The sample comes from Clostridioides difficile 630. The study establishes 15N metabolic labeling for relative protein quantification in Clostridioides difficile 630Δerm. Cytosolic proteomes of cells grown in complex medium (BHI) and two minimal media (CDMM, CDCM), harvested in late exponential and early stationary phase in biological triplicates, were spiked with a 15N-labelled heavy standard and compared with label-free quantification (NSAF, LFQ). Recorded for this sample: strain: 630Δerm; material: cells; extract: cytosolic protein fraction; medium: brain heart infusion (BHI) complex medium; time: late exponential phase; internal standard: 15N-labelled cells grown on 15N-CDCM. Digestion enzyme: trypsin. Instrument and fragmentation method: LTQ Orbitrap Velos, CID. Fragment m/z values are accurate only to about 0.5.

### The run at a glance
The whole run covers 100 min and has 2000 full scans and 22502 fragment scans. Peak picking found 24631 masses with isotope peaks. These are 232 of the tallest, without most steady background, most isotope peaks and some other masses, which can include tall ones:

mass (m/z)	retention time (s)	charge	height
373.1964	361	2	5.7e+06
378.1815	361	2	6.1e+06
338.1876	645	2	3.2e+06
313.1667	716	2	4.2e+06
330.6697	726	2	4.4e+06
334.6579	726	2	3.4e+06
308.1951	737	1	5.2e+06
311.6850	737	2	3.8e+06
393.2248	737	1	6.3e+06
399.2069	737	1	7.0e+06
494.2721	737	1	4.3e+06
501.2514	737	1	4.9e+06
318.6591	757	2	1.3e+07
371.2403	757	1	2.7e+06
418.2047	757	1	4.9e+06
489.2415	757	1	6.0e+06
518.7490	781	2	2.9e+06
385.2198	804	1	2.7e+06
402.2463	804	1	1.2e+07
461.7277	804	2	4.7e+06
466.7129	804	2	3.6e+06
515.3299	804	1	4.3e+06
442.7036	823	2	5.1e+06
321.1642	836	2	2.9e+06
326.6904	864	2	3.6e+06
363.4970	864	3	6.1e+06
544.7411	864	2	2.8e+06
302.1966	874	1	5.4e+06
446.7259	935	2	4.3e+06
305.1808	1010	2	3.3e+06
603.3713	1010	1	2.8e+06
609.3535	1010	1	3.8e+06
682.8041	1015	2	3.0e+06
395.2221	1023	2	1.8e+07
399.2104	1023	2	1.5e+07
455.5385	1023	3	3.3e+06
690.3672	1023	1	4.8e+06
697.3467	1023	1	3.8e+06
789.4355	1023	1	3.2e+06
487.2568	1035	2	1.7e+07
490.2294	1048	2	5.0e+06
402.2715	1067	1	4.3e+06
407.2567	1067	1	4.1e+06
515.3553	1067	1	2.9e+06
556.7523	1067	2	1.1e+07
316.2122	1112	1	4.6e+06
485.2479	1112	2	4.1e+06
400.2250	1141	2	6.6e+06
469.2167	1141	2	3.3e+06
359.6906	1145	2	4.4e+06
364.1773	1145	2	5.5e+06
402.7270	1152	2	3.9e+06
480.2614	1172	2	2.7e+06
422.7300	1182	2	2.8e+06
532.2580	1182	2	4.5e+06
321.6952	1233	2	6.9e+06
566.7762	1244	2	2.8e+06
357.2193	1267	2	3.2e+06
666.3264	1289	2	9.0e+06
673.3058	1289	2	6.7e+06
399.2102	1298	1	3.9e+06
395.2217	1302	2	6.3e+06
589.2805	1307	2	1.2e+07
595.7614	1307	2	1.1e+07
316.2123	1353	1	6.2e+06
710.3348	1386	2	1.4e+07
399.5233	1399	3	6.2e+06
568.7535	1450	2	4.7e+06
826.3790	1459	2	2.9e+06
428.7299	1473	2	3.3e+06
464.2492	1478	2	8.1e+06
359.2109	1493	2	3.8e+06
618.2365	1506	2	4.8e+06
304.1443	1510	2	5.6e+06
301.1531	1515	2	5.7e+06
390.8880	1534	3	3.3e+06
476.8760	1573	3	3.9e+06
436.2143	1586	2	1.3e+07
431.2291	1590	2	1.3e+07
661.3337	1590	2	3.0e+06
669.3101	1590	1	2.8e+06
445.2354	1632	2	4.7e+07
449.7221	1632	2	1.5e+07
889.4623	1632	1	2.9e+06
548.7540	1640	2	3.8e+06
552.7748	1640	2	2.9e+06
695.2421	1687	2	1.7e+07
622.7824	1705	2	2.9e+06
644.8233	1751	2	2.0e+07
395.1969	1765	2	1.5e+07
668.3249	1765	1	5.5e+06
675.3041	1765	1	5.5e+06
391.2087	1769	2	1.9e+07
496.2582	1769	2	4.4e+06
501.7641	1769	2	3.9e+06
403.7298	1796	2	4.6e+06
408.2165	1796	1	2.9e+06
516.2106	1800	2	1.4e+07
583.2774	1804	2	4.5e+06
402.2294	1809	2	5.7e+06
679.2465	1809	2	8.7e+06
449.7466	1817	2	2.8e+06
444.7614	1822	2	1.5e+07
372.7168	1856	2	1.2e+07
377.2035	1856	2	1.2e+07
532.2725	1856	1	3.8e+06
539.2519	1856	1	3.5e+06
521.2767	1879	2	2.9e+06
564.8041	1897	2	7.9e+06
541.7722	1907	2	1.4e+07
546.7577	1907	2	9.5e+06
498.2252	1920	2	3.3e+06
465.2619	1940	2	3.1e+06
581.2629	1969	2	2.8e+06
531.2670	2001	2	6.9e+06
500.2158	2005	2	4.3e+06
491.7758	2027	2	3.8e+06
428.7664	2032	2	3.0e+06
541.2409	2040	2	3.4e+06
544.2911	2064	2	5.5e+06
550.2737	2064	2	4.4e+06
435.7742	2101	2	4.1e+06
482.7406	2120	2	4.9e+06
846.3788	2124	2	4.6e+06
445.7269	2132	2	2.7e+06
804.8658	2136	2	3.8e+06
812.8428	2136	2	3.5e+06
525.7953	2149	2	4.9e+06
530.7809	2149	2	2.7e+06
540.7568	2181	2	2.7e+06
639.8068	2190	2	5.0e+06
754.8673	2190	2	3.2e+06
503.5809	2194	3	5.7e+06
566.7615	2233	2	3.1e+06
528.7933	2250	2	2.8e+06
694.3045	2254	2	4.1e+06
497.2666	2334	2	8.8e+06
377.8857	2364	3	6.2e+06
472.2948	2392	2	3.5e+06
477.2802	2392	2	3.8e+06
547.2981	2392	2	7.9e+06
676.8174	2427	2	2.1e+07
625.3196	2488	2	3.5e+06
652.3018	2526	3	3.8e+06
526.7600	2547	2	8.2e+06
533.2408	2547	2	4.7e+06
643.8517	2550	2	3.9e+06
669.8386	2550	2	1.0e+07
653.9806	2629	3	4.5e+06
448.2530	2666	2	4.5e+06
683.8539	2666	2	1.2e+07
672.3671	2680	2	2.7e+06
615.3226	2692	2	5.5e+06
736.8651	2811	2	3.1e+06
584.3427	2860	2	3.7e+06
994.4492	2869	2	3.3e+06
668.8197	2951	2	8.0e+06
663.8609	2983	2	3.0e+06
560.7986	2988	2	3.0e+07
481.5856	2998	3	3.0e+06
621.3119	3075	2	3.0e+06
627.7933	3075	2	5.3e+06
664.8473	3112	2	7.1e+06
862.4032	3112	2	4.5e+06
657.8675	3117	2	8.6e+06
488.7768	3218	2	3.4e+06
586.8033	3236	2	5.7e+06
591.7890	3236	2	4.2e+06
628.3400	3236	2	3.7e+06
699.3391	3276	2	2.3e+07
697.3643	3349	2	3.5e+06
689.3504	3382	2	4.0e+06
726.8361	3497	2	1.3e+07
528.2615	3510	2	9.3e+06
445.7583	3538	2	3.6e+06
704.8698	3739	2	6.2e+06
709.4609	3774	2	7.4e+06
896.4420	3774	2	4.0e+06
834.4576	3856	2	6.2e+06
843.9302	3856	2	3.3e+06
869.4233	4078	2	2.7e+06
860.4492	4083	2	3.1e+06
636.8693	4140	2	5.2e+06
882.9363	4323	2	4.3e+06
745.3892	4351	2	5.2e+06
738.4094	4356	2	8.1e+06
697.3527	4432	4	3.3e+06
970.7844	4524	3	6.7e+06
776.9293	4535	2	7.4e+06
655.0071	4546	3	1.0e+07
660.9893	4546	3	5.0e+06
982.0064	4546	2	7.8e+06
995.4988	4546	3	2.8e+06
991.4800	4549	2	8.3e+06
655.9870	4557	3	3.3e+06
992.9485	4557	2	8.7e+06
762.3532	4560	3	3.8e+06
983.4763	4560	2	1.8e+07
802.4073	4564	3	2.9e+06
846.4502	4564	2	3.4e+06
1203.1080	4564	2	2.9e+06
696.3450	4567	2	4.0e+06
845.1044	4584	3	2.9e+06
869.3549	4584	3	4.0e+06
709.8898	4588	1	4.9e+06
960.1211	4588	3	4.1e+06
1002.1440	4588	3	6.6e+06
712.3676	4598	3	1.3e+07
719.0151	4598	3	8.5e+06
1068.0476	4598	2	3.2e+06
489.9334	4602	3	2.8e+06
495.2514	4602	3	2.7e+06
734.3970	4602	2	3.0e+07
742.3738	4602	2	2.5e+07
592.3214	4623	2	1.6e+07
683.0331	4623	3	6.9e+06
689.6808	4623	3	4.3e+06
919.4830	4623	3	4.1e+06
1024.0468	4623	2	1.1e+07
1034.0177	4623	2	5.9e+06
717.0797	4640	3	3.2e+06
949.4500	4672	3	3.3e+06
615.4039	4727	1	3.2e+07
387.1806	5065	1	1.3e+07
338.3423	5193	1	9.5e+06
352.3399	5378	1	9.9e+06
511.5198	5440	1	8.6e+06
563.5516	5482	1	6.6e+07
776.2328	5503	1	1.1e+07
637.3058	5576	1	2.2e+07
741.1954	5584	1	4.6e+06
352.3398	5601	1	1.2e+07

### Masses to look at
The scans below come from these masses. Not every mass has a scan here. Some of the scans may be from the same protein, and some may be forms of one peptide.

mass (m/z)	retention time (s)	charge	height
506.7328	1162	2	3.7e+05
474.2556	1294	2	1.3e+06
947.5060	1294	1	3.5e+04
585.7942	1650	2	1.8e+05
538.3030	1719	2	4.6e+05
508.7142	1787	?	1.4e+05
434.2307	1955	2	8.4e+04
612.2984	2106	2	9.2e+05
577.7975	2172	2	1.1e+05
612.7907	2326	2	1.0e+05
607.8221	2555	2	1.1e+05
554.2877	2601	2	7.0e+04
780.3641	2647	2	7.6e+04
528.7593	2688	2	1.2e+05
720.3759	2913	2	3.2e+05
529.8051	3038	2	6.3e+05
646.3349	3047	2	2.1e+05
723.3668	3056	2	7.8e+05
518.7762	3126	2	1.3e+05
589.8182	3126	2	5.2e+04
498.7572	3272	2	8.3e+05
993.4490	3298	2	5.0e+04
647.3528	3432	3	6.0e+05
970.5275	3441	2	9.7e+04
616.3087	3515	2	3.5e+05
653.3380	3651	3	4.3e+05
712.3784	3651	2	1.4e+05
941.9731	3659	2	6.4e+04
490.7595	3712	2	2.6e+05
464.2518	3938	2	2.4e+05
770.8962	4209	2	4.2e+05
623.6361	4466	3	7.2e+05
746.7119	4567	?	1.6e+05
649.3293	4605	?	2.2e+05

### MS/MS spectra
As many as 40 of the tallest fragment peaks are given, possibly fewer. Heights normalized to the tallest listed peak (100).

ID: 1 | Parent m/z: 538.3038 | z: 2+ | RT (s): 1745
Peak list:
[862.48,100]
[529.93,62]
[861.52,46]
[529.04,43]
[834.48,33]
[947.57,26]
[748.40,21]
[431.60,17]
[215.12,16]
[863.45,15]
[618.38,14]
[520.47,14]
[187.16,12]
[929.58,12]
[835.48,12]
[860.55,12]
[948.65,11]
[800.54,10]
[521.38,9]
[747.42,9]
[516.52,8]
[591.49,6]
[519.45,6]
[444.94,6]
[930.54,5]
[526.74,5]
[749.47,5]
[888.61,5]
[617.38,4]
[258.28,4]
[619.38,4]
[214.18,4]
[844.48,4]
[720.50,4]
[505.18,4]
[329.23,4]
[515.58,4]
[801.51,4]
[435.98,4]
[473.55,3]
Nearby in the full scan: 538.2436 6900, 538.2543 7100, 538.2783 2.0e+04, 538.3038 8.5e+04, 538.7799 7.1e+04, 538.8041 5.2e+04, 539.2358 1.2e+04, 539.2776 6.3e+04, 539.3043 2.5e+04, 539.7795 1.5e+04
Fragment annotation: 591.49: y5 | 720.50: y6 | 834.48: y7 | 947.57: y8 | 800.54: b7 | 929.58: b8 | 258.28: y2-H2O | 214.18: a2 | 529.04: precursor-H2O^2+ | 801.51: b7 isotope | 835.48: y7 isotope | 948.65: y8 isotope
Plausible peptides:
1. KINETTIEK | 99%
From: Riboflavin biosynthesis protein RibBA (ribBA, Q186Q4)

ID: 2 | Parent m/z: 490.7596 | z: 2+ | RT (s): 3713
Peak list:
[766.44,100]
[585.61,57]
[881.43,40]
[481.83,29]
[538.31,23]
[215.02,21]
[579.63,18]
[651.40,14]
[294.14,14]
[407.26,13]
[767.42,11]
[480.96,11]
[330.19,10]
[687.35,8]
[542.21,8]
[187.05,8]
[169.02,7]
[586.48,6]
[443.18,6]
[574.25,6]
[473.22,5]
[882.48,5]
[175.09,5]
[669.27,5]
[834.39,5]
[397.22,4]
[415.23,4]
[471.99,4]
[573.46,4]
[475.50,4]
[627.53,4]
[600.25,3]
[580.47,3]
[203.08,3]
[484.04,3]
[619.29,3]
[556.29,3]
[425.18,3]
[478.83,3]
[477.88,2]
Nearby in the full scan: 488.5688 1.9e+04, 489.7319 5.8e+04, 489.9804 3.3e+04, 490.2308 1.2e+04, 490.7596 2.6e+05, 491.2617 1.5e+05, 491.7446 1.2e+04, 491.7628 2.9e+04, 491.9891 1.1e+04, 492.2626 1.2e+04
Fragment annotation: 294.14: y2 | 407.26: y3 | 538.31: y4 | 651.40: y5 | 766.44: y6 | 881.43: y7 | 215.02: b2 | 330.19: b3 | 443.18: b4 | 574.25: b5 | 687.35: b6 | 834.39: b7 | 425.18: b4-H2O | 556.29: b5-H2O | 669.27: b6-H2O | 187.05: a2 | 415.23: a4 | 481.83: precursor-H2O^2+ | 767.42: y6 isotope | 882.48: y7 isotope
Plausible peptides:
1. VDDLMIFK | 95%
From: Riboflavin biosynthesis protein RibBA (ribBA, Q186Q4)

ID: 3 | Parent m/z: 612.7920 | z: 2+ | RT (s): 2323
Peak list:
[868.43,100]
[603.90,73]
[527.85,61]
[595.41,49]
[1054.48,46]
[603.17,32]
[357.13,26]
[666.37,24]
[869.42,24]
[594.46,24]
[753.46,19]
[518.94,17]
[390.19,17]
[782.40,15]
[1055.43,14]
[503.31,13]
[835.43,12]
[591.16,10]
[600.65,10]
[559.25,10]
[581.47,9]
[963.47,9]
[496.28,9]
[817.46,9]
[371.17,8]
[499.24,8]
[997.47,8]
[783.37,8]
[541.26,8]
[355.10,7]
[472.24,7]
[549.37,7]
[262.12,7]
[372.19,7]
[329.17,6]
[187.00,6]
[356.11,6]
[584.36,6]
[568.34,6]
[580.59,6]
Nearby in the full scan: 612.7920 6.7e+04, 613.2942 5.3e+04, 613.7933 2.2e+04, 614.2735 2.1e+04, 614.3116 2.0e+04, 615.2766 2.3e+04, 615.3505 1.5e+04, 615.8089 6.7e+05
Fragment annotation: 262.12: y2 | 390.19: y3 | 503.31: y4 | 666.37: y5 | 753.46: y6 | 868.43: y7 | 997.47: y8 | 499.24: y8^2+ | 1054.48: y9 | 527.85: y9^2+ | 584.36: y10^2+ | 357.13: b4 | 472.24: b5 | 559.25: b6 | 835.43: b8 | 963.47: b9 | 518.94: y9-H2O^2+ | 541.26: b6-H2O | 817.46: b8-H2O | 329.17: a4 | 603.90: precursor-H2O^2+ | 869.42: y7 isotope | 1055.43: y9 isotope
Plausible peptides:
1. GLGEN(deam)SYIQDK | 99%
From: Sirohydrochlorin cobaltochelatase (cbiK, Q180S2)

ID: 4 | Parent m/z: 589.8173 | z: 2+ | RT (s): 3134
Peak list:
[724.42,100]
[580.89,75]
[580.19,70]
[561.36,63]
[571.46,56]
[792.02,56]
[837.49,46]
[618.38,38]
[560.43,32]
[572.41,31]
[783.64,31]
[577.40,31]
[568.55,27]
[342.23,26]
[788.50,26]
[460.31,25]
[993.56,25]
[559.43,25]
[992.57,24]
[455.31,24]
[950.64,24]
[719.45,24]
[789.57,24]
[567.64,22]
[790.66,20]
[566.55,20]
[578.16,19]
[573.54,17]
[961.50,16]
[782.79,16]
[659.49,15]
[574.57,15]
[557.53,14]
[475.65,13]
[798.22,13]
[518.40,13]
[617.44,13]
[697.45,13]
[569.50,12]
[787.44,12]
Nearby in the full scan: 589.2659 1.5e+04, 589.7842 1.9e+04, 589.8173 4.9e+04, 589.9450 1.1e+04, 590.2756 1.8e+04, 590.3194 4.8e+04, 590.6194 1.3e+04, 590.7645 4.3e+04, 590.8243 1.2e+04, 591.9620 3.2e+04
Fragment annotation: 460.31: y4 | 561.36: y5 | 724.42: y6 | 837.49: y7 | 950.64: y8 | 342.23: b3 | 455.31: b4 | 618.38: b5 | 719.45: b6 | 788.50: a7 | 580.89: precursor-H2O^2+
Plausible peptides:
1. LDILYTPESK | 99%
From: Sirohydrochlorin cobaltochelatase (cbiK, Q180S2)

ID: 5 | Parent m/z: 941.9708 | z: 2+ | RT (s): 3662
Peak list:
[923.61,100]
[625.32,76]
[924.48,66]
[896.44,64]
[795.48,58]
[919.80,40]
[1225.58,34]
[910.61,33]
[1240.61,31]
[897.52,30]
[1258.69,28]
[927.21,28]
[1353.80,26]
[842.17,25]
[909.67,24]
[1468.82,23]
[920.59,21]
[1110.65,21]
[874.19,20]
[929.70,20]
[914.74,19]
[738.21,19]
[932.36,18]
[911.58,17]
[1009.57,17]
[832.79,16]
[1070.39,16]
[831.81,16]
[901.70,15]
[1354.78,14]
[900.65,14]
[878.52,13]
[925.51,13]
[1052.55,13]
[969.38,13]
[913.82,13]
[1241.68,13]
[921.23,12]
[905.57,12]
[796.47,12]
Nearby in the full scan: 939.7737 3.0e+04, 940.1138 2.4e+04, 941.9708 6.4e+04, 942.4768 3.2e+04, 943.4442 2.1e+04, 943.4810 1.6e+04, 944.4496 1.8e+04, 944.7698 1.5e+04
Fragment annotation: 625.32: y5 | 795.48: y7 | 896.44: y8 | 1009.57: y9 | 1110.65: y10 | 1225.58: y11 | 1353.80: y13 | 1468.82: y14 | 842.17: y16^2+ | 1258.69: b13 | 878.52: y8-H2O | 1240.61: b13-H2O | 796.47: y7 isotope | 897.52: y8 isotope | 1241.68: b13-H2O isotope | 1354.78: y13 isotope
Plausible peptides:
1. TVTIDGADTLTGISAYER | 99%
From: Riboflavin biosynthesis protein RibBA (ribBA, Q186Q4)

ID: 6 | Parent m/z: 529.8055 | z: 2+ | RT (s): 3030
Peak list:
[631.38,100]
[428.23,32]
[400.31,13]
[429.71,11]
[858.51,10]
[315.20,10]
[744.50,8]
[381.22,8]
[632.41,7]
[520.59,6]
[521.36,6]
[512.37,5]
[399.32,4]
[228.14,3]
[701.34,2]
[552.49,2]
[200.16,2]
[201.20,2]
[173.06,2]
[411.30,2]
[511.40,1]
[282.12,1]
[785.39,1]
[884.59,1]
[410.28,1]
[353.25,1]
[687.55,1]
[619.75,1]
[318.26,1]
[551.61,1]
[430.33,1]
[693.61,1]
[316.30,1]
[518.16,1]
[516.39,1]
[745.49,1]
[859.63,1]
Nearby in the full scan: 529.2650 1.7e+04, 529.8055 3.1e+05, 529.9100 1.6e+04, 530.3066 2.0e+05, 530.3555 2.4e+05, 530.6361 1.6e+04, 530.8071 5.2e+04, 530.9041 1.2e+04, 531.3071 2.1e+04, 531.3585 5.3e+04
Fragment annotation: 631.38: y5 | 744.50: y6 | 858.51: y7 | 429.71: y7^2+ | 315.20: b3 | 428.23: b4 | 400.31: a4 | 632.41: y5 isotope | 745.49: y6 isotope | 859.63: y7 isotope
Plausible peptides:
1. SLNIPLM(ox)VR | 99%
From: Riboflavin biosynthesis protein RibBA (ribBA, Q186Q4)

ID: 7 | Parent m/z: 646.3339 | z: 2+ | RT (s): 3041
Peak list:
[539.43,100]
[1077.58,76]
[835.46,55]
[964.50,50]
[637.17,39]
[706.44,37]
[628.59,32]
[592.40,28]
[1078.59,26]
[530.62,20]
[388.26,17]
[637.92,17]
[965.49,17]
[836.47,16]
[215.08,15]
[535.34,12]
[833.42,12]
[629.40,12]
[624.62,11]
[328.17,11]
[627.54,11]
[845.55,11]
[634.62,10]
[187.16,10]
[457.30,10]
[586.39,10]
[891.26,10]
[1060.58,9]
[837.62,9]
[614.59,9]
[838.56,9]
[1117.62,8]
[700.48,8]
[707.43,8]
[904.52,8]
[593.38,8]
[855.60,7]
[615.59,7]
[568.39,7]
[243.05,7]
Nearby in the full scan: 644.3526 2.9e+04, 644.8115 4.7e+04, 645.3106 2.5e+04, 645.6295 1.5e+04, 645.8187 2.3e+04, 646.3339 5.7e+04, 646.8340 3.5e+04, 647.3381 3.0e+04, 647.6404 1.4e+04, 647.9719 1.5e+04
Fragment annotation: 388.26: y3 | 535.34: y4 | 592.40: y5 | 706.44: y6 | 835.46: y7 | 964.50: y8 | 1077.58: y9 | 539.43: y9^2+ | 215.08: b2 | 328.17: b3 | 457.30: b4 | 586.39: b5 | 700.48: b6 | 904.52: b8 | 1117.62: b10 | 1060.58: y9-NH3 | 568.39: b5-H2O | 187.16: a2 | 637.17: precursor-H2O^2+ | 593.38: y5 isotope | 707.43: y6 isotope | 836.47: y7 isotope | 965.49: y8 isotope | 1078.59: y9 isotope
Plausible peptides:
1. TILEENGFNVR | 99%
From: Sirohydrochlorin cobaltochelatase (cbiK, Q180S2)

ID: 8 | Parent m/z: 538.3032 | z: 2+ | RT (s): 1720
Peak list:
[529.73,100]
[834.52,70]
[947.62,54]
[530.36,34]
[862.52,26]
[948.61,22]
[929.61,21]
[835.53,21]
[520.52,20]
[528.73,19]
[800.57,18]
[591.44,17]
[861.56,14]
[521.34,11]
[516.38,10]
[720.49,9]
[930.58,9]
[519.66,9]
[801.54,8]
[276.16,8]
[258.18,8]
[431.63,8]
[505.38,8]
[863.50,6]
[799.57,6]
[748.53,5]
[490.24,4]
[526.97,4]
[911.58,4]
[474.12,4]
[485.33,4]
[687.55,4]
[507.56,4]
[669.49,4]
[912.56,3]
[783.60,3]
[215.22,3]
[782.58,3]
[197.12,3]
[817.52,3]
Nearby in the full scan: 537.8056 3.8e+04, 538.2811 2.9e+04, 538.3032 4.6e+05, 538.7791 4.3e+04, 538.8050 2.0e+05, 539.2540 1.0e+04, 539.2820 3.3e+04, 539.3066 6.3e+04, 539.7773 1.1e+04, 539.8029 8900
The same precursor as scan 1 and at about the same time. The peaks in common include that scan's b7, b8, y5, y6, y7 and y8.
Fragment annotation: 276.16: y2 | 490.24: y4 | 591.44: y5 | 720.49: y6 | 834.52: y7 | 947.62: y8 | 485.33: b4 | 687.55: b6 | 800.57: b7 | 929.61: b8 | 258.18: y2-H2O | 817.52: y7-NH3 | 669.49: b6-H2O | 782.58: b7-H2O | 783.60: b7-NH3 | 911.58: b8-H2O | 529.73: precursor-H2O^2+ | 801.54: b7 isotope | 835.53: y7 isotope | 948.61: y8 isotope
Plausible peptides:
1. KINETTIEK | 99%
From: Riboflavin biosynthesis protein RibBA (ribBA, Q186Q4)

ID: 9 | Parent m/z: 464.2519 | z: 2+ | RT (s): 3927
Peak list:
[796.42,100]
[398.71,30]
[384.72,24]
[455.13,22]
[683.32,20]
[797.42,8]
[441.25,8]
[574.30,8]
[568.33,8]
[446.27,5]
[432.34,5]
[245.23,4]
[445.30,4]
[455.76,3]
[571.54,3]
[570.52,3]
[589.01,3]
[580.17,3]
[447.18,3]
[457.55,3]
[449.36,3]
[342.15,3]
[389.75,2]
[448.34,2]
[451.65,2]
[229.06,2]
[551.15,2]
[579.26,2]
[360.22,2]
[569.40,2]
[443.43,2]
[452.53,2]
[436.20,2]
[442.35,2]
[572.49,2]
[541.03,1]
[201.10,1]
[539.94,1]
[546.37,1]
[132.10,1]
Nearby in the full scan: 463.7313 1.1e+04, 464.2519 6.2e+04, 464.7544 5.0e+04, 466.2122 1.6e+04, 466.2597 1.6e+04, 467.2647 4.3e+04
Fragment annotation: 132.10: y1 | 245.23: y2 | 360.22: y3 | 342.15: b3 | 568.33: b5 | 683.32: b6 | 796.42: b7 | 398.71: b7^2+ | 569.40: b5 isotope | 797.42: b7 isotope
Plausible peptides:
1. M(ox)GHLLDII | 99%
From: Riboflavin biosynthesis protein RibBA (ribBA, Q186Q4)

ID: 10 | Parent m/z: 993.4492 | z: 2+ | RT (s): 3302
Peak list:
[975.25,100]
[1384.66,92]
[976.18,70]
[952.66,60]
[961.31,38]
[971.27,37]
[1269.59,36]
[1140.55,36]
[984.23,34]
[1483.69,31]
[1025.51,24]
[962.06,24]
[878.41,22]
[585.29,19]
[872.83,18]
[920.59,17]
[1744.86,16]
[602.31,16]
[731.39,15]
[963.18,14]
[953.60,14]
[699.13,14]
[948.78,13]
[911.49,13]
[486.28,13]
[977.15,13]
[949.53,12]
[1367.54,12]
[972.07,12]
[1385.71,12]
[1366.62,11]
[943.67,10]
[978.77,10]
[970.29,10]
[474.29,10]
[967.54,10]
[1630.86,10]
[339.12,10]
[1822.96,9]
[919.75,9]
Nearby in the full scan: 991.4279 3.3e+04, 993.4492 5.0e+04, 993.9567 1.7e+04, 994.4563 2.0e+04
Fragment annotation: 474.29: y4 | 731.39: y6 | 878.41: y7 | 1025.51: y8 | 1140.55: y9 | 1269.59: y10 | 1384.66: y11 | 1483.69: y12 | 1630.86: y13 | 1744.86: y14 | 872.83: y14^2+ | 961.31: b8 | 920.59: y15-H2O^2+ | 339.12: b3-NH3 | 486.28: b4-NH3 | 585.29: b5-NH3 or y5-NH3 | 602.31: y5 or b5 | 1366.62: b11-H2O or y11-H2O | 1367.54: b11-NH3 or y11-NH3 | 984.23: precursor-H2O^2+ | 1385.71: y11 isotope
Plausible peptides:
1. QINFVDEDFM(ox)EQNNVK | 99%
From: Oxidoreductase, NAD/FAD binding subunit (CD630_01760, Q18CR6)

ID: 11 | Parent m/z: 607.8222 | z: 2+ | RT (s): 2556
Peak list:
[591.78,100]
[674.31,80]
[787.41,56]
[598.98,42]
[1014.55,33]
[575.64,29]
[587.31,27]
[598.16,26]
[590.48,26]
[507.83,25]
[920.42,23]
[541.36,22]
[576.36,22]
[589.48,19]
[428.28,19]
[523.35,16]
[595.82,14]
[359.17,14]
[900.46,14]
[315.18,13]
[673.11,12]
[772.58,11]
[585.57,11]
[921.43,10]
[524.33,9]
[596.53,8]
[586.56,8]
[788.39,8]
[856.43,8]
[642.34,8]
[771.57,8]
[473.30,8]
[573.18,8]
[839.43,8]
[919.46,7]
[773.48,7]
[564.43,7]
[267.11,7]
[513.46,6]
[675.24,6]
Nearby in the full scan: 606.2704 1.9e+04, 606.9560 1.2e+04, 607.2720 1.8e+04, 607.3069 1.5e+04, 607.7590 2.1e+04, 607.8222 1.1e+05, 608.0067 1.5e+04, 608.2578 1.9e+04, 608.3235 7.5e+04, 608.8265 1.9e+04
Fragment annotation: 359.17: y3 | 473.30: y4 | 587.31: y5 | 674.31: y6 | 787.41: y7 | 900.46: y8 | 1014.55: y9 | 507.83: y9^2+ | 564.43: y10^2+ | 315.18: b3 | 428.28: b4 | 541.36: b5 | 856.43: b8 | 523.35: b5-H2O | 839.43: b8-NH3 | 513.46: a5 | 598.98: precursor-H2O^2+ | 675.24: y6 isotope | 788.39: y7 isotope
Plausible peptides:
1. SINLLSNNPDK | 99%
From: Riboflavin biosynthesis protein RibBA (ribBA, Q186Q4)

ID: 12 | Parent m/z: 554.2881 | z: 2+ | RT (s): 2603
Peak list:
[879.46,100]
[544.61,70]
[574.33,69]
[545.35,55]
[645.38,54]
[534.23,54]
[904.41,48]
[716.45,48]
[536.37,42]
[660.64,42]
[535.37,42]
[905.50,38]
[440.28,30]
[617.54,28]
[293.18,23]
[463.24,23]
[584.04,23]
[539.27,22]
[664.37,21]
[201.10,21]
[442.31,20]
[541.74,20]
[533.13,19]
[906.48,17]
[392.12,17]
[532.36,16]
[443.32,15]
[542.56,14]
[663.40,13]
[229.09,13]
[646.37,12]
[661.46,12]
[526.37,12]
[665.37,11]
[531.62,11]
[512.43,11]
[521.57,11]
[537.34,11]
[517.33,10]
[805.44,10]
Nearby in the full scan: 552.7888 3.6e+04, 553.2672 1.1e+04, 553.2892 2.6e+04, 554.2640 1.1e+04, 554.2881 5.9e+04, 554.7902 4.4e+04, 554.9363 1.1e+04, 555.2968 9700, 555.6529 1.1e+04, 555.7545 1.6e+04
Fragment annotation: 517.33: y5 | 574.33: y6 | 645.38: y7 | 716.45: y8 | 879.46: y9 | 440.28: y9^2+ | 229.09: b2 | 392.12: b3 | 463.24: b4 | 534.23: b5 | 805.44: b8 | 904.41: b9 | 201.10: a2 | 545.35: precursor-H2O^2+ | 646.37: y7 isotope
Plausible peptides:
1. DIYAAGDVVGK | 99%
From: Oxidoreductase, NAD/FAD binding subunit (CD630_01760, Q18CR6)

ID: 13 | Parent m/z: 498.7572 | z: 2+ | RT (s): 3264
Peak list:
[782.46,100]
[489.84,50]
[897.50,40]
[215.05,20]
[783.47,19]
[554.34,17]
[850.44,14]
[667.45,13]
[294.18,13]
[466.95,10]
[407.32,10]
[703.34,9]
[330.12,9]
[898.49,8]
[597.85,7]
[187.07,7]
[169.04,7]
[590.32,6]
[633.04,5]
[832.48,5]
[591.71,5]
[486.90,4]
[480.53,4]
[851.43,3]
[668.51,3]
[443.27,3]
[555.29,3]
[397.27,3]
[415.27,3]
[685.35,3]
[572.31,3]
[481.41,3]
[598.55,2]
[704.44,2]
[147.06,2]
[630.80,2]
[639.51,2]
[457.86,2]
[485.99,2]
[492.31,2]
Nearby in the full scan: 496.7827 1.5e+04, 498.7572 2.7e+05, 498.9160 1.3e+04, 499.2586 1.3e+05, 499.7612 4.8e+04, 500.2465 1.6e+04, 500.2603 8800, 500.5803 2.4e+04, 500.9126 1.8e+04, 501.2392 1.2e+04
Compared with scan 2, this peptide measures about 16.00 Da heavier. The peaks in common include scan 2's b2, b3, b4, y2 and y3. Moved by the same mass: scan 2's b5 to 590.32, b6 to 703.34, b7 to 850.44, y4 to 554.34, y5 to 667.45.
Fragment annotation: 147.06: y1 | 294.18: y2 | 407.32: y3 | 554.34: y4 | 667.45: y5 | 782.46: y6 | 897.50: y7 | 215.05: b2 | 330.12: b3 | 443.27: b4 | 590.32: b5 | 703.34: b6 | 850.44: b7 | 572.31: b5-H2O | 685.35: b6-H2O | 832.48: b7-H2O | 187.07: a2 | 415.27: a4 | 489.84: precursor-H2O^2+ | 555.29: y4 isotope | 668.51: y5 isotope | 704.44: b6 isotope | 783.47: y6 isotope | 851.43: b7 isotope | 898.49: y7 isotope
Plausible peptides:
1. VDDLM(ox)IFK | 99%
From: Riboflavin biosynthesis protein RibBA (ribBA, Q186Q4)

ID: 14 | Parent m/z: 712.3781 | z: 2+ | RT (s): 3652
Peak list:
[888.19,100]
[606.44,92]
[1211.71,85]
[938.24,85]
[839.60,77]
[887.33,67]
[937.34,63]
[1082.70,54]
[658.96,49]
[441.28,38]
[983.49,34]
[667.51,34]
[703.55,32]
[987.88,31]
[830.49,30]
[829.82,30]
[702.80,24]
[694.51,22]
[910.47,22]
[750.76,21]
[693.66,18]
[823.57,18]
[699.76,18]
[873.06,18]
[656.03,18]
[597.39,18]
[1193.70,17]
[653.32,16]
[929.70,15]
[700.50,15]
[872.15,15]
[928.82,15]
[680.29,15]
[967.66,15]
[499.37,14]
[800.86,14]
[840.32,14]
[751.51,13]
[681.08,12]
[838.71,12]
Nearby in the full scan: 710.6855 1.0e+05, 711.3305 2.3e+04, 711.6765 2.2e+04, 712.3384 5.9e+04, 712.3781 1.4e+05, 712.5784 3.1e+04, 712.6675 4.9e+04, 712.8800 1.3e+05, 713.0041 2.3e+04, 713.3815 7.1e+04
Fragment annotation: 441.28: y3 | 667.51: y5 | 823.57: y7 | 910.47: y8 | 967.66: y9 | 1082.70: y10 | 1211.71: y11 | 606.44: y11^2+ | 656.03: y12^2+ | 983.49: b10 | 1193.70: y11-H2O | 597.39: y11-H2O^2+ | 703.55: precursor-H2O^2+
Plausible peptides:
1. IVEN(deam)GSGVLIYMK | 99%
From: Riboflavin biosynthesis protein RibBA (ribBA, Q186Q4)

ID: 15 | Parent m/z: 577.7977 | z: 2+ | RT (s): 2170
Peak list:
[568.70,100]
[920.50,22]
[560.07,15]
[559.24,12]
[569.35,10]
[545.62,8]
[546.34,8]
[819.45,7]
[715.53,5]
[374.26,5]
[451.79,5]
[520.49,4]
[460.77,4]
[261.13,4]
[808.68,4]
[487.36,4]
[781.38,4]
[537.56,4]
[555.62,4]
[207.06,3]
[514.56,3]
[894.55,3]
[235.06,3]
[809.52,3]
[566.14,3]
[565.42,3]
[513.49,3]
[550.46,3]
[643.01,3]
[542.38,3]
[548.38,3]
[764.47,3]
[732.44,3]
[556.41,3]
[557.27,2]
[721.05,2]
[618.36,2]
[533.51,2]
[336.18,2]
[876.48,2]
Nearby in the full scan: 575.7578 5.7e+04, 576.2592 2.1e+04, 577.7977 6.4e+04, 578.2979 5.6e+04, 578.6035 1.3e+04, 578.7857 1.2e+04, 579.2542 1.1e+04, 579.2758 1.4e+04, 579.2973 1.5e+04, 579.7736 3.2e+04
Fragment annotation: 261.13: y2 | 374.26: y3 | 487.36: y4 | 618.36: y5 | 732.44: y6 | 819.45: y7 | 920.50: y8 | 460.77: y8^2+ | 542.38: y9^2+ | 235.06: b2 | 336.18: b3 | 781.38: b7 | 894.55: b8 | 876.48: b8-H2O | 207.06: a2 | 568.70: precursor-H2O^2+
Plausible peptides:
1. AYTSNMIINK | 99%
From: Sirohydrochlorin cobaltochelatase (cbiK, Q180S2)

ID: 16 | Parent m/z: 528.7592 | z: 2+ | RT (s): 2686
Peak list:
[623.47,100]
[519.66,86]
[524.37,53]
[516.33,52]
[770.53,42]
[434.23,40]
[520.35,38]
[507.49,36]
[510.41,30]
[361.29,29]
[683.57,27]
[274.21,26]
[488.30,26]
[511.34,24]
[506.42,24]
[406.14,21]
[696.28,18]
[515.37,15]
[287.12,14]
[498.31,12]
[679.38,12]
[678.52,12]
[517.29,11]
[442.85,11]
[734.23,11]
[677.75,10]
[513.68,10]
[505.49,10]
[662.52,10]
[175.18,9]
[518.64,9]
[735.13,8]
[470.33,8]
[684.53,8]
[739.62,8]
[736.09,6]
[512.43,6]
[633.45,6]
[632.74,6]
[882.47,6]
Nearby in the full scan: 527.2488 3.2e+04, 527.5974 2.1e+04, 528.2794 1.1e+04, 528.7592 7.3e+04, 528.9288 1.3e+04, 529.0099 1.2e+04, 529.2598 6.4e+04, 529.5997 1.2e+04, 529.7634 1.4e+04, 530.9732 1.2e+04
Fragment annotation: 175.18: y1 | 274.21: y2 | 361.29: y3 | 524.37: y4 | 623.47: y5 | 770.53: y6 | 442.85: y7^2+ | 287.12: b3 | 434.23: b4 | 696.28: b6 | 882.47: b8 | 515.37: b5-H2O | 679.38: b6-NH3 | 519.66: precursor-H2O^2+
Plausible peptides:
1. DGNFVYSVR | 99%
From: Oxidoreductase, NAD/FAD binding subunit (CD630_01760, Q18CR6)

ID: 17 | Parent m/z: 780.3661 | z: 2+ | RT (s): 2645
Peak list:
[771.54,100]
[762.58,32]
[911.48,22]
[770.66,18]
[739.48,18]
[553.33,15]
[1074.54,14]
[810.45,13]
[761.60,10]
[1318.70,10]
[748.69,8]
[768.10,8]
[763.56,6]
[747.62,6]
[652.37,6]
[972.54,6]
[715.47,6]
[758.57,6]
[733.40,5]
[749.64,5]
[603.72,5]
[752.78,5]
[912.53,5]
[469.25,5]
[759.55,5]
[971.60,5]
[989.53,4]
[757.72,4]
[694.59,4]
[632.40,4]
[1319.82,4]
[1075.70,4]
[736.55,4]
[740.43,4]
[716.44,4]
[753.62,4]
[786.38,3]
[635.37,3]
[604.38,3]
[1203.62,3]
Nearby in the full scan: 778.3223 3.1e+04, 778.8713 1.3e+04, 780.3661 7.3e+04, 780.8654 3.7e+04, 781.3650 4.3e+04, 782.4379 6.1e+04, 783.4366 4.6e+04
Fragment annotation: 553.33: y4 | 652.37: y5 | 739.48: y6 | 810.45: y7 | 911.48: y8 | 1074.54: y9 | 1203.62: y10 | 1318.70: y11 | 635.37: y5-NH3 | 469.25: b4-NH3 | 632.40: b5-NH3 | 733.40: b6-NH3 | 989.53: b9-H2O | 771.54: precursor-H2O^2+ | 740.43: y6 isotope | 912.53: y8 isotope | 1075.70: y9 isotope | 1319.82: y11 isotope
Plausible peptides:
1. QLDEYTASVYENK | 99%
From: Oxidoreductase, NAD/FAD binding subunit (CD630_01760, Q18CR6)

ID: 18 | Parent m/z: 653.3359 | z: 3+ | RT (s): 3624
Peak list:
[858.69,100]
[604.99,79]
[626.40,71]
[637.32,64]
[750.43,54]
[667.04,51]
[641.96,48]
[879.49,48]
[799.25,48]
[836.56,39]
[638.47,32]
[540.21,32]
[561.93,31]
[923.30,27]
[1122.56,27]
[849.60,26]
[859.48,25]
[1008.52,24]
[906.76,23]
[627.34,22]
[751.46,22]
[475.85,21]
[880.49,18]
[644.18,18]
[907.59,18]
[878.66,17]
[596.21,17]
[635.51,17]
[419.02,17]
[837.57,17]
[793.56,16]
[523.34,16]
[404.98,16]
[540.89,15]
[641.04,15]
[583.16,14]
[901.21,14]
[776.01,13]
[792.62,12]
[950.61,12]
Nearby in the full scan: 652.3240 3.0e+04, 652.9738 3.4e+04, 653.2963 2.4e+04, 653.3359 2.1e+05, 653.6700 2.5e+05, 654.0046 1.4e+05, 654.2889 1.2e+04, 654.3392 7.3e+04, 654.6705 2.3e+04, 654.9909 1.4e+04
Fragment annotation: 523.34: y4 | 637.32: y5 | 750.43: y6 | 879.49: y7 | 1008.52: y8 | 1122.56: y9 | 561.93: y9^2+ | 667.04: y11^2+ | 858.69: y14^2+ | 923.30: y15^2+ | 626.40: b5 | 836.56: b7 | 419.02: b7^2+ | 950.61: b8 | 475.85: b8^2+ | 540.21: b9^2+ | 604.99: b10^2+ | 776.01: b13^2+ | 906.76: b15^2+ | 792.62: y13-H2O^2+ | 849.60: b14^2+ or y14-H2O^2+ | 627.34: b5 isotope | 638.47: y5 isotope | 751.46: y6 isotope | 837.57: b7 isotope | 880.49: y7 isotope
Plausible peptides:
1. IENRIPINEEINDFNK | 99%
From: Riboflavin biosynthesis protein RibBA (ribBA, Q186Q4)

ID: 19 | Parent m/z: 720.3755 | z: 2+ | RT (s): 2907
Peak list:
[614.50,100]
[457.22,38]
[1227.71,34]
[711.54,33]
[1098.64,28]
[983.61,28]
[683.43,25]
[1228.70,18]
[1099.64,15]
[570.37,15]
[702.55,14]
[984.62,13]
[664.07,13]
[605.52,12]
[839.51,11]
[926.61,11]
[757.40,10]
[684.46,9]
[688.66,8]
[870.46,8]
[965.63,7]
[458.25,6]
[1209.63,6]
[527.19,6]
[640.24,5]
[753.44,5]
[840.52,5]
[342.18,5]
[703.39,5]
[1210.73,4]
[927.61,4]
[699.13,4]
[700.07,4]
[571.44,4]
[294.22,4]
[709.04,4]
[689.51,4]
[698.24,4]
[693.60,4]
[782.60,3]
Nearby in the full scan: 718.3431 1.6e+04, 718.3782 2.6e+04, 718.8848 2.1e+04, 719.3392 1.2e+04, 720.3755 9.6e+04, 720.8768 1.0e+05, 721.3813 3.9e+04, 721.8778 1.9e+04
Compared with scan 14, the neutral mass is about 15.99 Da heavier. Moved by the same mass: that scan's y3 to 457.22, y5 to 683.43, y7 to 839.51, y8 to 926.61, y10 to 1098.64.
Fragment annotation: 294.22: y2 | 457.22: y3 | 570.37: y4 | 683.43: y5 | 782.60: y6 | 839.51: y7 | 926.61: y8 | 1098.64: y10 | 1227.71: y11 | 614.50: y11^2+ | 664.07: y12^2+ | 342.18: b3 | 757.40: b8 | 870.46: b9 | 1209.63: y11-H2O | 605.52: y11-H2O^2+ | 640.24: b7-H2O | 983.61: y9 or b10 | 711.54: precursor-H2O^2+ | 458.25: y3 isotope | 571.44: y4 isotope | 684.46: y5 isotope | 840.52: y7 isotope | 927.61: y8 isotope | 1099.64: y10 isotope | 1210.73: y11-H2O isotope | 1228.70: y11 isotope
Plausible peptides:
1. IVEN(deam)GSGVLIYM(ox)K | 65%
From: Riboflavin biosynthesis protein RibBA (ribBA, Q186Q4), if the peptide is right

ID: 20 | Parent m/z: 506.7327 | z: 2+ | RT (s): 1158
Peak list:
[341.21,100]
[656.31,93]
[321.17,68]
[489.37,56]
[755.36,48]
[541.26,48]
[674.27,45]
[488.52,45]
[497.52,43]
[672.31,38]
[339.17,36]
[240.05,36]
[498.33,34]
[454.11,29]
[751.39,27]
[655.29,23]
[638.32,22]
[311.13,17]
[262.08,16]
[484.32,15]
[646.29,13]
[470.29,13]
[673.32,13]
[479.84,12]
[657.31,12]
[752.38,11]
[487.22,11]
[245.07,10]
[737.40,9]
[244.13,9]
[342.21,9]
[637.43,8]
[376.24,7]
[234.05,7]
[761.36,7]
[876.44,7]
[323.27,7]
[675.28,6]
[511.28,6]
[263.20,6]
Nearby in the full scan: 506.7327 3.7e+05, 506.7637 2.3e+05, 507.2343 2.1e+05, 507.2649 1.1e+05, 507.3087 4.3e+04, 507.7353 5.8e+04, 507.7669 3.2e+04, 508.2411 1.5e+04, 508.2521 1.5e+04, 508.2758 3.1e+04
Fragment annotation: 234.05: y2 | 321.17: y3 | 484.32: y4 | 541.26: y5 | 656.31: y6 | 755.36: y7 | 262.08: y5-H2O^2+ | 638.32: y6-H2O | 737.40: y7-H2O | 240.05: b2-H2O | 339.17: b3-H2O | 454.11: b4-H2O | 511.28: b5-H2O | 674.27: b6-H2O | 761.36: b7-H2O | 497.52: precursor-H2O^2+ | 657.31: y6 isotope
Plausible peptides:
1. EQVDGYSSK | 99%
From: Sirohydrochlorin cobaltochelatase (cbiK, Q180S2)

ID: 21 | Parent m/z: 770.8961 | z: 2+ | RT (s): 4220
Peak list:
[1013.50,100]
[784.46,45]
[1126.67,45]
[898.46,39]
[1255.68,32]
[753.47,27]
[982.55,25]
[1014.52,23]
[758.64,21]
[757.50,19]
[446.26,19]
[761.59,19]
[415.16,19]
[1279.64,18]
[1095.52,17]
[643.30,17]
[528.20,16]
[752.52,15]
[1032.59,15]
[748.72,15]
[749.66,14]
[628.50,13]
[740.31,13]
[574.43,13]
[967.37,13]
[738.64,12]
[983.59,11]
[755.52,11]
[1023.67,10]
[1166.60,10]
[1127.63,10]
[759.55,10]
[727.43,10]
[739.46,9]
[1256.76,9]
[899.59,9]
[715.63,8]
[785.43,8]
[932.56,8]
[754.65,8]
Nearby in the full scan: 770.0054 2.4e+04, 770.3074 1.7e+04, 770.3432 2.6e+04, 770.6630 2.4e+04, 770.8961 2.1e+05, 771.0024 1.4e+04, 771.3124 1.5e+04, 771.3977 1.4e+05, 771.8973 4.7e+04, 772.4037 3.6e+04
Fragment annotation: 446.26: y4 | 574.43: y5 | 784.46: y7 | 898.46: y8 | 1013.50: y9 | 1126.67: y10 | 1255.68: y11 | 628.50: y11^2+ | 415.16: b4 | 528.20: b5 | 643.30: b6 | 967.37: b9 | 1095.52: b10 | 1166.60: b11 | 1279.64: b12 | 740.31: b7-NH3 | 785.43: y7 isotope | 899.59: y8 isotope | 1014.52: y9 isotope | 1127.63: y10 isotope | 1256.76: y11 isotope
Plausible peptides:
1. DGIEIDNPIQALDK | 99%
From: Sirohydrochlorin cobaltochelatase (cbiK, Q180S2)

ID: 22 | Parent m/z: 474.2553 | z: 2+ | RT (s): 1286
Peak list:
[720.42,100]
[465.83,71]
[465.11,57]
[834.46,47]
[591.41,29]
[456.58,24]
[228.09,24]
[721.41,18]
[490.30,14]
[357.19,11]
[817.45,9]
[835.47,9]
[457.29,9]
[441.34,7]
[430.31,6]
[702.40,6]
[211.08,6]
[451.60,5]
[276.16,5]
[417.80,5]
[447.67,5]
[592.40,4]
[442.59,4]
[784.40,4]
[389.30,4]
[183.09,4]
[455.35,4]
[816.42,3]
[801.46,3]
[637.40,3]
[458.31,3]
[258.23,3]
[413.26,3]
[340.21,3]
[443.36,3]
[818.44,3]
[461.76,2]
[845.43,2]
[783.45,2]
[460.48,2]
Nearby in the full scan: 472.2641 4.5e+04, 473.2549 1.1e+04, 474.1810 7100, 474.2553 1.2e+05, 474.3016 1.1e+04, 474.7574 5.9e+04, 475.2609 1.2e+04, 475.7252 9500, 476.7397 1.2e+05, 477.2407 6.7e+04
Against scan 8, the neutral mass is about 128.10 Da lighter. The peaks in common include scan 8's y2, y4, y5, y6 and y7. Moved by the same mass: that scan's b4 to 357.19 (b3 here), b8 to 801.46 (b7 here).
Fragment annotation: 276.16: y2 | 389.30: y3 | 490.30: y4 | 591.41: y5 | 720.42: y6 | 834.46: y7 | 417.80: y7^2+ | 228.09: b2 | 357.19: b3 | 801.46: b7 | 258.23: y2-H2O | 702.40: y6-H2O | 816.42: y7-H2O | 817.45: y7-NH3 | 211.08: b2-NH3 | 340.21: b3-NH3 | 783.45: b7-H2O | 784.40: b7-NH3 | 430.31: a4 | 465.11: precursor-H2O^2+ | 592.40: y5 isotope | 721.41: y6 isotope | 818.44: y7-NH3 isotope | 835.47: y7 isotope
Plausible peptides:
1. INETTIEK | 99%
From: Riboflavin biosynthesis protein RibBA (ribBA, Q186Q4)

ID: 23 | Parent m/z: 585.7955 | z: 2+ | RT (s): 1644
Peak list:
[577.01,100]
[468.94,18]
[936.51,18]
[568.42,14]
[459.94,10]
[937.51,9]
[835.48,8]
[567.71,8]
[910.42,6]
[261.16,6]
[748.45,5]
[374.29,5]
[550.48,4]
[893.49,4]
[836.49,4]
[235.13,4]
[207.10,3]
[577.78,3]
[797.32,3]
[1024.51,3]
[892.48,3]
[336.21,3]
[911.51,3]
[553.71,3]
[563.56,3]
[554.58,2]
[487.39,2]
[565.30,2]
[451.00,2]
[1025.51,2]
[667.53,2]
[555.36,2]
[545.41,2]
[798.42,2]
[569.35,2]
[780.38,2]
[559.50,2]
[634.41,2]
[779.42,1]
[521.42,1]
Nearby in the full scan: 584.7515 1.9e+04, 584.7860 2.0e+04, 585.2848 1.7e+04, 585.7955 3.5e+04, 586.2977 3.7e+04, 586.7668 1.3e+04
Relative to scan 15, the neutral mass is about 16.00 Da heavier. Recurring here: that scan's b2, b3, y2, y3 and y4. Shifted by that mass: that scan's b7 to 797.32, b8 to 910.42, y6 to 748.45, y7 to 835.48, y8 to 936.51.
Fragment annotation: 261.16: y2 | 374.29: y3 | 487.39: y4 | 748.45: y6 | 835.48: y7 | 936.51: y8 | 468.94: y8^2+ | 550.48: y9^2+ | 235.13: b2 | 336.21: b3 | 797.32: b7 | 910.42: b8 | 1024.51: b9 | 459.94: y8-H2O^2+ | 779.42: b7-H2O | 780.38: b7-NH3 | 892.48: b8-H2O | 893.49: b8-NH3 | 207.10: a2 | 577.01: precursor-H2O^2+ | 798.42: b7 isotope | 836.49: y7 isotope | 911.51: b8 isotope | 937.51: y8 isotope | 1025.51: b9 isotope
Plausible peptides:
1. AYTSNM(ox)IINK | 99%
From: Sirohydrochlorin cobaltochelatase (cbiK, Q180S2)

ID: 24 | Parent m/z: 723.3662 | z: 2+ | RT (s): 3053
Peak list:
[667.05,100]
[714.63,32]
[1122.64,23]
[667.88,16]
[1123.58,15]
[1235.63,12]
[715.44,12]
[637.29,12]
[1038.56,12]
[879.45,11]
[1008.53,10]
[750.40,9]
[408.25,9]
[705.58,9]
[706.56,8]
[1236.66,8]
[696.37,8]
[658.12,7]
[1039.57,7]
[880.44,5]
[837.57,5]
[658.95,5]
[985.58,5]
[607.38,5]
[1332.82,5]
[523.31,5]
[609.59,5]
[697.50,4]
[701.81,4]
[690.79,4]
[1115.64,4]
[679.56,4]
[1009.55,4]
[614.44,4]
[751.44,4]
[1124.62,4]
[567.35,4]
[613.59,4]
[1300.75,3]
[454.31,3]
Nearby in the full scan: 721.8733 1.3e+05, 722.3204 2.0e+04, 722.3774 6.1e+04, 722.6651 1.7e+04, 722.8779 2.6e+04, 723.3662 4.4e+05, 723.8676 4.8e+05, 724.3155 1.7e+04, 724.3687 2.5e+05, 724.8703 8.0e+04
Relative to scan 18, the neutral mass is about 512.27 Da lighter. Recurring here: that scan's y4, y5, y6, y7, y8, y9 and y11^2+.
Fragment annotation: 408.25: y3 | 523.31: y4 | 637.29: y5 | 750.40: y6 | 879.45: y7 | 1008.53: y8 | 1122.64: y9 | 1235.63: y10 | 667.05: y11^2+ | 567.35: b5 | 696.37: b6 | 1038.56: b9 | 714.63: precursor-H2O^2+ | 697.50: b6 isotope | 751.44: y6 isotope | 880.44: y7 isotope | 1009.55: y8 isotope | 1039.57: b9 isotope | 1123.58: y9 isotope | 1236.66: y10 isotope
Plausible peptides:
1. IPINEEINDFNK | 99%
From: Riboflavin biosynthesis protein RibBA (ribBA, Q186Q4)

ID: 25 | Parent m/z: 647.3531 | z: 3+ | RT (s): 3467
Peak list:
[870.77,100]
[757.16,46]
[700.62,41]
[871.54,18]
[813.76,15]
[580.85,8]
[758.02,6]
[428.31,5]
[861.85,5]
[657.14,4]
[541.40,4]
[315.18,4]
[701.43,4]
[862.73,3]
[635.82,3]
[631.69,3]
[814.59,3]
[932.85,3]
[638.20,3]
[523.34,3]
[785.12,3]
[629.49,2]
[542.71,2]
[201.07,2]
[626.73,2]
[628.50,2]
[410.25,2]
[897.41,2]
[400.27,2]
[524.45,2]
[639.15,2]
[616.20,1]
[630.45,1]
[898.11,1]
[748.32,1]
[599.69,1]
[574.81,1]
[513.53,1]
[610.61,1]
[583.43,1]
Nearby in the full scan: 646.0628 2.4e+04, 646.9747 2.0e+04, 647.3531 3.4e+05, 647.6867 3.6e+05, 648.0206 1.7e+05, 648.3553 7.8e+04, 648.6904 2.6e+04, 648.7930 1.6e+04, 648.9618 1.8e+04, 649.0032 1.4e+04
Relative to scan 11, this peptide measures about 725.41 Da heavier. The peaks in common include that scan's b3, b4 and b5. Moved by the same mass, divided by the ion's charge: scan 11's y9^2+ to 870.77 (y15^2+ here).
Fragment annotation: 657.14: y11^2+ | 700.62: y12^2+ | 757.16: y13^2+ | 813.76: y14^2+ | 870.77: y15^2+ | 201.07: b2 | 315.18: b3 | 428.31: b4 | 541.40: b5 | 628.50: b6 | 523.34: b5-H2O
Plausible peptides:
1. SINLLSNNPDKINQLEK | 99%
From: Riboflavin biosynthesis protein RibBA (ribBA, Q186Q4)

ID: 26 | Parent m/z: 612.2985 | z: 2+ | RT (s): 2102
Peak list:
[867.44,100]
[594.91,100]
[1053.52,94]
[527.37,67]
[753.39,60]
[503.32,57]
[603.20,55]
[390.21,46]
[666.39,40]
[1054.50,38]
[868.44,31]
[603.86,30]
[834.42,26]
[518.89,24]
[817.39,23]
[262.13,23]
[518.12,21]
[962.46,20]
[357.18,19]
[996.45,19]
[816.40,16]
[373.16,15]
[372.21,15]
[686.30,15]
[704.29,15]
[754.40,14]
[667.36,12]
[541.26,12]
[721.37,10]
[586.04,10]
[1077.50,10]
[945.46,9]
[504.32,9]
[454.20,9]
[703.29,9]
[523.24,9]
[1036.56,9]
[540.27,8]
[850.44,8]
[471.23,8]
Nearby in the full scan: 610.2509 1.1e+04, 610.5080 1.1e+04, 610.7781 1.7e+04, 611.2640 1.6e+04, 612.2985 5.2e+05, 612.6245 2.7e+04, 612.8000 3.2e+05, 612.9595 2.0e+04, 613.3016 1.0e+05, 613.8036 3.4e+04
Relative to scan 3, the neutral mass is about 0.99 Da lighter. Recurring here: scan 3's b4, y2, y3, y4, y5, y6 and y9^2+.
Fragment annotation: 262.13: y2 | 390.21: y3 | 503.32: y4 | 666.39: y5 | 753.39: y6 | 867.44: y7 | 996.45: y8 | 1053.52: y9 | 527.37: y9^2+ | 357.18: b4 | 471.23: b5 | 721.37: b7 | 834.42: b8 | 962.46: b9 | 1077.50: b10 | 372.21: y3-H2O | 373.16: y3-NH3 | 850.44: y7-NH3 | 1036.56: y9-NH3 | 454.20: b5-NH3 | 540.27: b6-H2O | 541.26: b6-NH3 | 703.29: b7-H2O | 704.29: b7-NH3 | 816.40: b8-H2O | 817.39: b8-NH3 | 945.46: b9-NH3 | 603.20: precursor-H2O^2+ | 504.32: y4 isotope | 667.36: y5 isotope | 754.40: y6 isotope | 868.44: y7 isotope | 1054.50: y9 isotope
Plausible peptides:
1. GLGENSYIQDK | 99%
From: Sirohydrochlorin cobaltochelatase (cbiK, Q180S2)

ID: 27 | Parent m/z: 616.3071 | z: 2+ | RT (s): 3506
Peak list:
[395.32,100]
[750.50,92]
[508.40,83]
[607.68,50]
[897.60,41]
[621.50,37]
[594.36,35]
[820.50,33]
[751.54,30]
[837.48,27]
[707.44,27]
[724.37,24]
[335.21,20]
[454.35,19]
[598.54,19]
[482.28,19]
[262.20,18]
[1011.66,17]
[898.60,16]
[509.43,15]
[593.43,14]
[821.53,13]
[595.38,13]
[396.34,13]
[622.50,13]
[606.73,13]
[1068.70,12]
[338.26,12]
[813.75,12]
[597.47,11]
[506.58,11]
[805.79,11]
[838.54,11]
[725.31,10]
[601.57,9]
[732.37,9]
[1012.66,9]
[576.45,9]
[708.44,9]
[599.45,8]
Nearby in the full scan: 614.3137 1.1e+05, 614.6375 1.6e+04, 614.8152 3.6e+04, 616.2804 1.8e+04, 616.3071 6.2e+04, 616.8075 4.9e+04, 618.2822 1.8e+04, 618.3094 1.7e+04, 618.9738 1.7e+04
Fragment annotation: 338.26: y2 | 395.32: y3 | 508.40: y4 | 621.50: y5 | 750.50: y6 | 897.60: y7 | 1011.66: y8 | 506.58: y8^2+ | 1068.70: y9 | 335.21: b3 | 482.28: b4 | 724.37: b6 | 837.48: b7 | 594.36: b5-NH3 | 707.44: b6-NH3 | 820.50: b7-NH3 | 454.35: a4 | 607.68: precursor-H2O^2+ | 396.34: y3 isotope | 509.43: y4 isotope | 595.38: b5-NH3 isotope | 622.50: y5 isotope | 708.44: b6-NH3 isotope | 725.31: b6 isotope | 751.54: y6 isotope | 821.53: b7-NH3 isotope | 838.54: b7 isotope | 898.60: y7 isotope | 1012.66: y8 isotope
Plausible peptides:
1. YGNFEIIGYR | 99%
From: Riboflavin biosynthesis protein RibBA (ribBA, Q186Q4)

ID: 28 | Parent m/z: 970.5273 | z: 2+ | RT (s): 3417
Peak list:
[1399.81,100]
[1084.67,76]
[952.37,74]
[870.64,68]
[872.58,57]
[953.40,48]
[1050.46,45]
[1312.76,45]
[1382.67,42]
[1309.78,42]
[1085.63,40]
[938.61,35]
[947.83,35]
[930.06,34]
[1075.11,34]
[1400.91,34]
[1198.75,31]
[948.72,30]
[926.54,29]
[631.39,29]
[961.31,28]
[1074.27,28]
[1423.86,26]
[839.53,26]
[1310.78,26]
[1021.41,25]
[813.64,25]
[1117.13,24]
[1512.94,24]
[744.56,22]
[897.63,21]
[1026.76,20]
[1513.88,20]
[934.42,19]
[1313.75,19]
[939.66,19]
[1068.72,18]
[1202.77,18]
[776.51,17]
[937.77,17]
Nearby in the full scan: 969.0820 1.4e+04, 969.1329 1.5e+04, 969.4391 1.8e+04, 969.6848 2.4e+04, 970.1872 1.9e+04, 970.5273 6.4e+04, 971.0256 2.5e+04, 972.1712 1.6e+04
Against scan 11, the neutral mass is about 725.41 Da heavier. Shifted by that mass: scan 11's y3 to 1084.67 (y9 here), y4 to 1198.75 (y10 here), y5 to 1312.76 (y11 here), y6 to 1399.81 (y12 here), y7 to 1512.94 (y13 here).
Fragment annotation: 631.39: y5 | 744.56: y6 | 872.58: y7 | 1084.67: y9 | 1198.75: y10 | 1312.76: y11 | 1399.81: y12 | 1512.94: y13 | 813.64: y14^2+ | 870.64: y15^2+ | 1068.72: b10 | 1309.78: b12 | 1423.86: b13 | 776.51: b14^2+ | 897.63: b16^2+ | 839.53: b8-NH3 | 1085.63: y9 isotope | 1310.78: b12 isotope | 1313.75: y11 isotope | 1400.91: y12 isotope | 1513.88: y13 isotope
Plausible peptides:
1. SINLLSNNPDKINQLEK | 99%
From: Riboflavin biosynthesis protein RibBA (ribBA, Q186Q4)

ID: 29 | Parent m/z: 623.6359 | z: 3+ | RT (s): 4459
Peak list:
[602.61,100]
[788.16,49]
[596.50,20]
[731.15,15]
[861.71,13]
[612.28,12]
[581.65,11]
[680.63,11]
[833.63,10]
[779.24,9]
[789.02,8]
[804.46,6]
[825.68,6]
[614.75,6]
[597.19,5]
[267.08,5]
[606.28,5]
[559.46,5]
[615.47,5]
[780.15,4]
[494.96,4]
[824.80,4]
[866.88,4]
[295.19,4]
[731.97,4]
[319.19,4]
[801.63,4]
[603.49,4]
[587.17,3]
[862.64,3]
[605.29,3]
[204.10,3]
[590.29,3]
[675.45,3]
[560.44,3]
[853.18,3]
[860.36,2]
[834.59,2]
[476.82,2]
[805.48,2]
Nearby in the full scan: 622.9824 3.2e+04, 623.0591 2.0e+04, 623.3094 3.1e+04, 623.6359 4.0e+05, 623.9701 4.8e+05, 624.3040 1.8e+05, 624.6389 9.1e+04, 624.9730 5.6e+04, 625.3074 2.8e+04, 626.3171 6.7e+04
Fragment annotation: 204.10: y2 | 319.19: y3 | 675.45: y6 | 804.46: y7 | 494.96: y9^2+ | 559.46: y10^2+ | 680.63: y12^2+ | 731.15: y13^2+ | 788.16: y14^2+ | 295.19: b2 | 476.82: b8^2+ | 833.63: b14^2+ | 605.29: b5-H2O | 606.28: b5-NH3 | 267.08: a2 | 779.24: y14-H2O^2+ or y14-NH3^2+ | 861.71: y15^2+ or b15^2+ | 805.48: y7 isotope
Plausible peptides:
1. M(ox)FNTIEEAIEDIKN(deam)GK | 98%
From: Riboflavin biosynthesis protein RibBA (ribBA, Q186Q4)

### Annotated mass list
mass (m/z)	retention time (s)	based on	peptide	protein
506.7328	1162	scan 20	EQVDGYSSK	cbiK
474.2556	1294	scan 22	INETTIEK	ribBA
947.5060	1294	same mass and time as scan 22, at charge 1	INETTIEK	ribBA
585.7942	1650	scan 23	AYTSNM(ox)IINK	cbiK
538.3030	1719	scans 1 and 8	KINETTIEK	ribBA
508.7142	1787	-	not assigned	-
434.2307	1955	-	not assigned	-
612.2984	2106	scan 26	GLGENSYIQDK	cbiK
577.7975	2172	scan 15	AYTSNMIINK	cbiK
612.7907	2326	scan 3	GLGEN(deam)SYIQDK	cbiK
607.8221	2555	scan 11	SINLLSNNPDK	ribBA
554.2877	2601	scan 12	DIYAAGDVVGK	Oxidoreductase, NAD/FAD binding subunit (Q18CR6)
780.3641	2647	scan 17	QLDEYTASVYENK	Oxidoreductase, NAD/FAD binding subunit (Q18CR6)
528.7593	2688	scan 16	DGNFVYSVR	Oxidoreductase, NAD/FAD binding subunit (Q18CR6)
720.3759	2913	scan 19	IVEN(deam)GSGVLIYM(ox)K (uncertain)	ribBA, if the peptide is right
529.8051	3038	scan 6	SLNIPLM(ox)VR	ribBA
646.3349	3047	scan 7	TILEENGFNVR	cbiK
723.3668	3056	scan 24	IPINEEINDFNK	ribBA
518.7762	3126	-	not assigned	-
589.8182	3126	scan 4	LDILYTPESK	cbiK
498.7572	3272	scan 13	VDDLM(ox)IFK	ribBA
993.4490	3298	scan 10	QINFVDEDFM(ox)EQNNVK	Oxidoreductase, NAD/FAD binding subunit (Q18CR6)
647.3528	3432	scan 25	SINLLSNNPDKINQLEK	ribBA
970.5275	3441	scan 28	SINLLSNNPDKINQLEK	ribBA
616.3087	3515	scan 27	YGNFEIIGYR	ribBA
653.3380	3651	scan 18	IENRIPINEEINDFNK	ribBA
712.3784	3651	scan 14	IVEN(deam)GSGVLIYMK	ribBA
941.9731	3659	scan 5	TVTIDGADTLTGISAYER	ribBA
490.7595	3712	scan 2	VDDLMIFK	ribBA
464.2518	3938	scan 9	M(ox)GHLLDII	ribBA
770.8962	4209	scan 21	DGIEIDNPIQALDK	cbiK
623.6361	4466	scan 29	M(ox)FNTIEEAIEDIKN(deam)GK	ribBA
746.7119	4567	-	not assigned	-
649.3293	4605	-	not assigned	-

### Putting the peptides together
- Scans 1, 2, 5, 6, 8, 9, 11, 13, 14, 18, 22, 24, 25, 27, 28 and 29: 13 peptides of Riboflavin biosynthesis protein RibBA (ribBA, Q186Q4). These scans cover residues 1-16, 66-74, 85-102, 173-180, 198-206, 216-225, 278-290, 344-360, 365-380 and 390-397 of its 397 residues. Scan 19 may belong here too.
- Scans 3, 4, 7, 15, 20, 21, 23 and 26: 6 peptides of Sirohydrochlorin cobaltochelatase (cbiK, Q180S2). These scans cover residues 41-50, 55-68, 95-103, 222-232, 237-247 and 285-294 of its 492 residues.
- Scans 10, 12, 16 and 17: 4 peptides of Oxidoreductase, NAD/FAD binding subunit (CD630_01760, Q18CR6). These scans cover residues 55-70, 117-125, 180-192 and 269-279 of its 408 residues.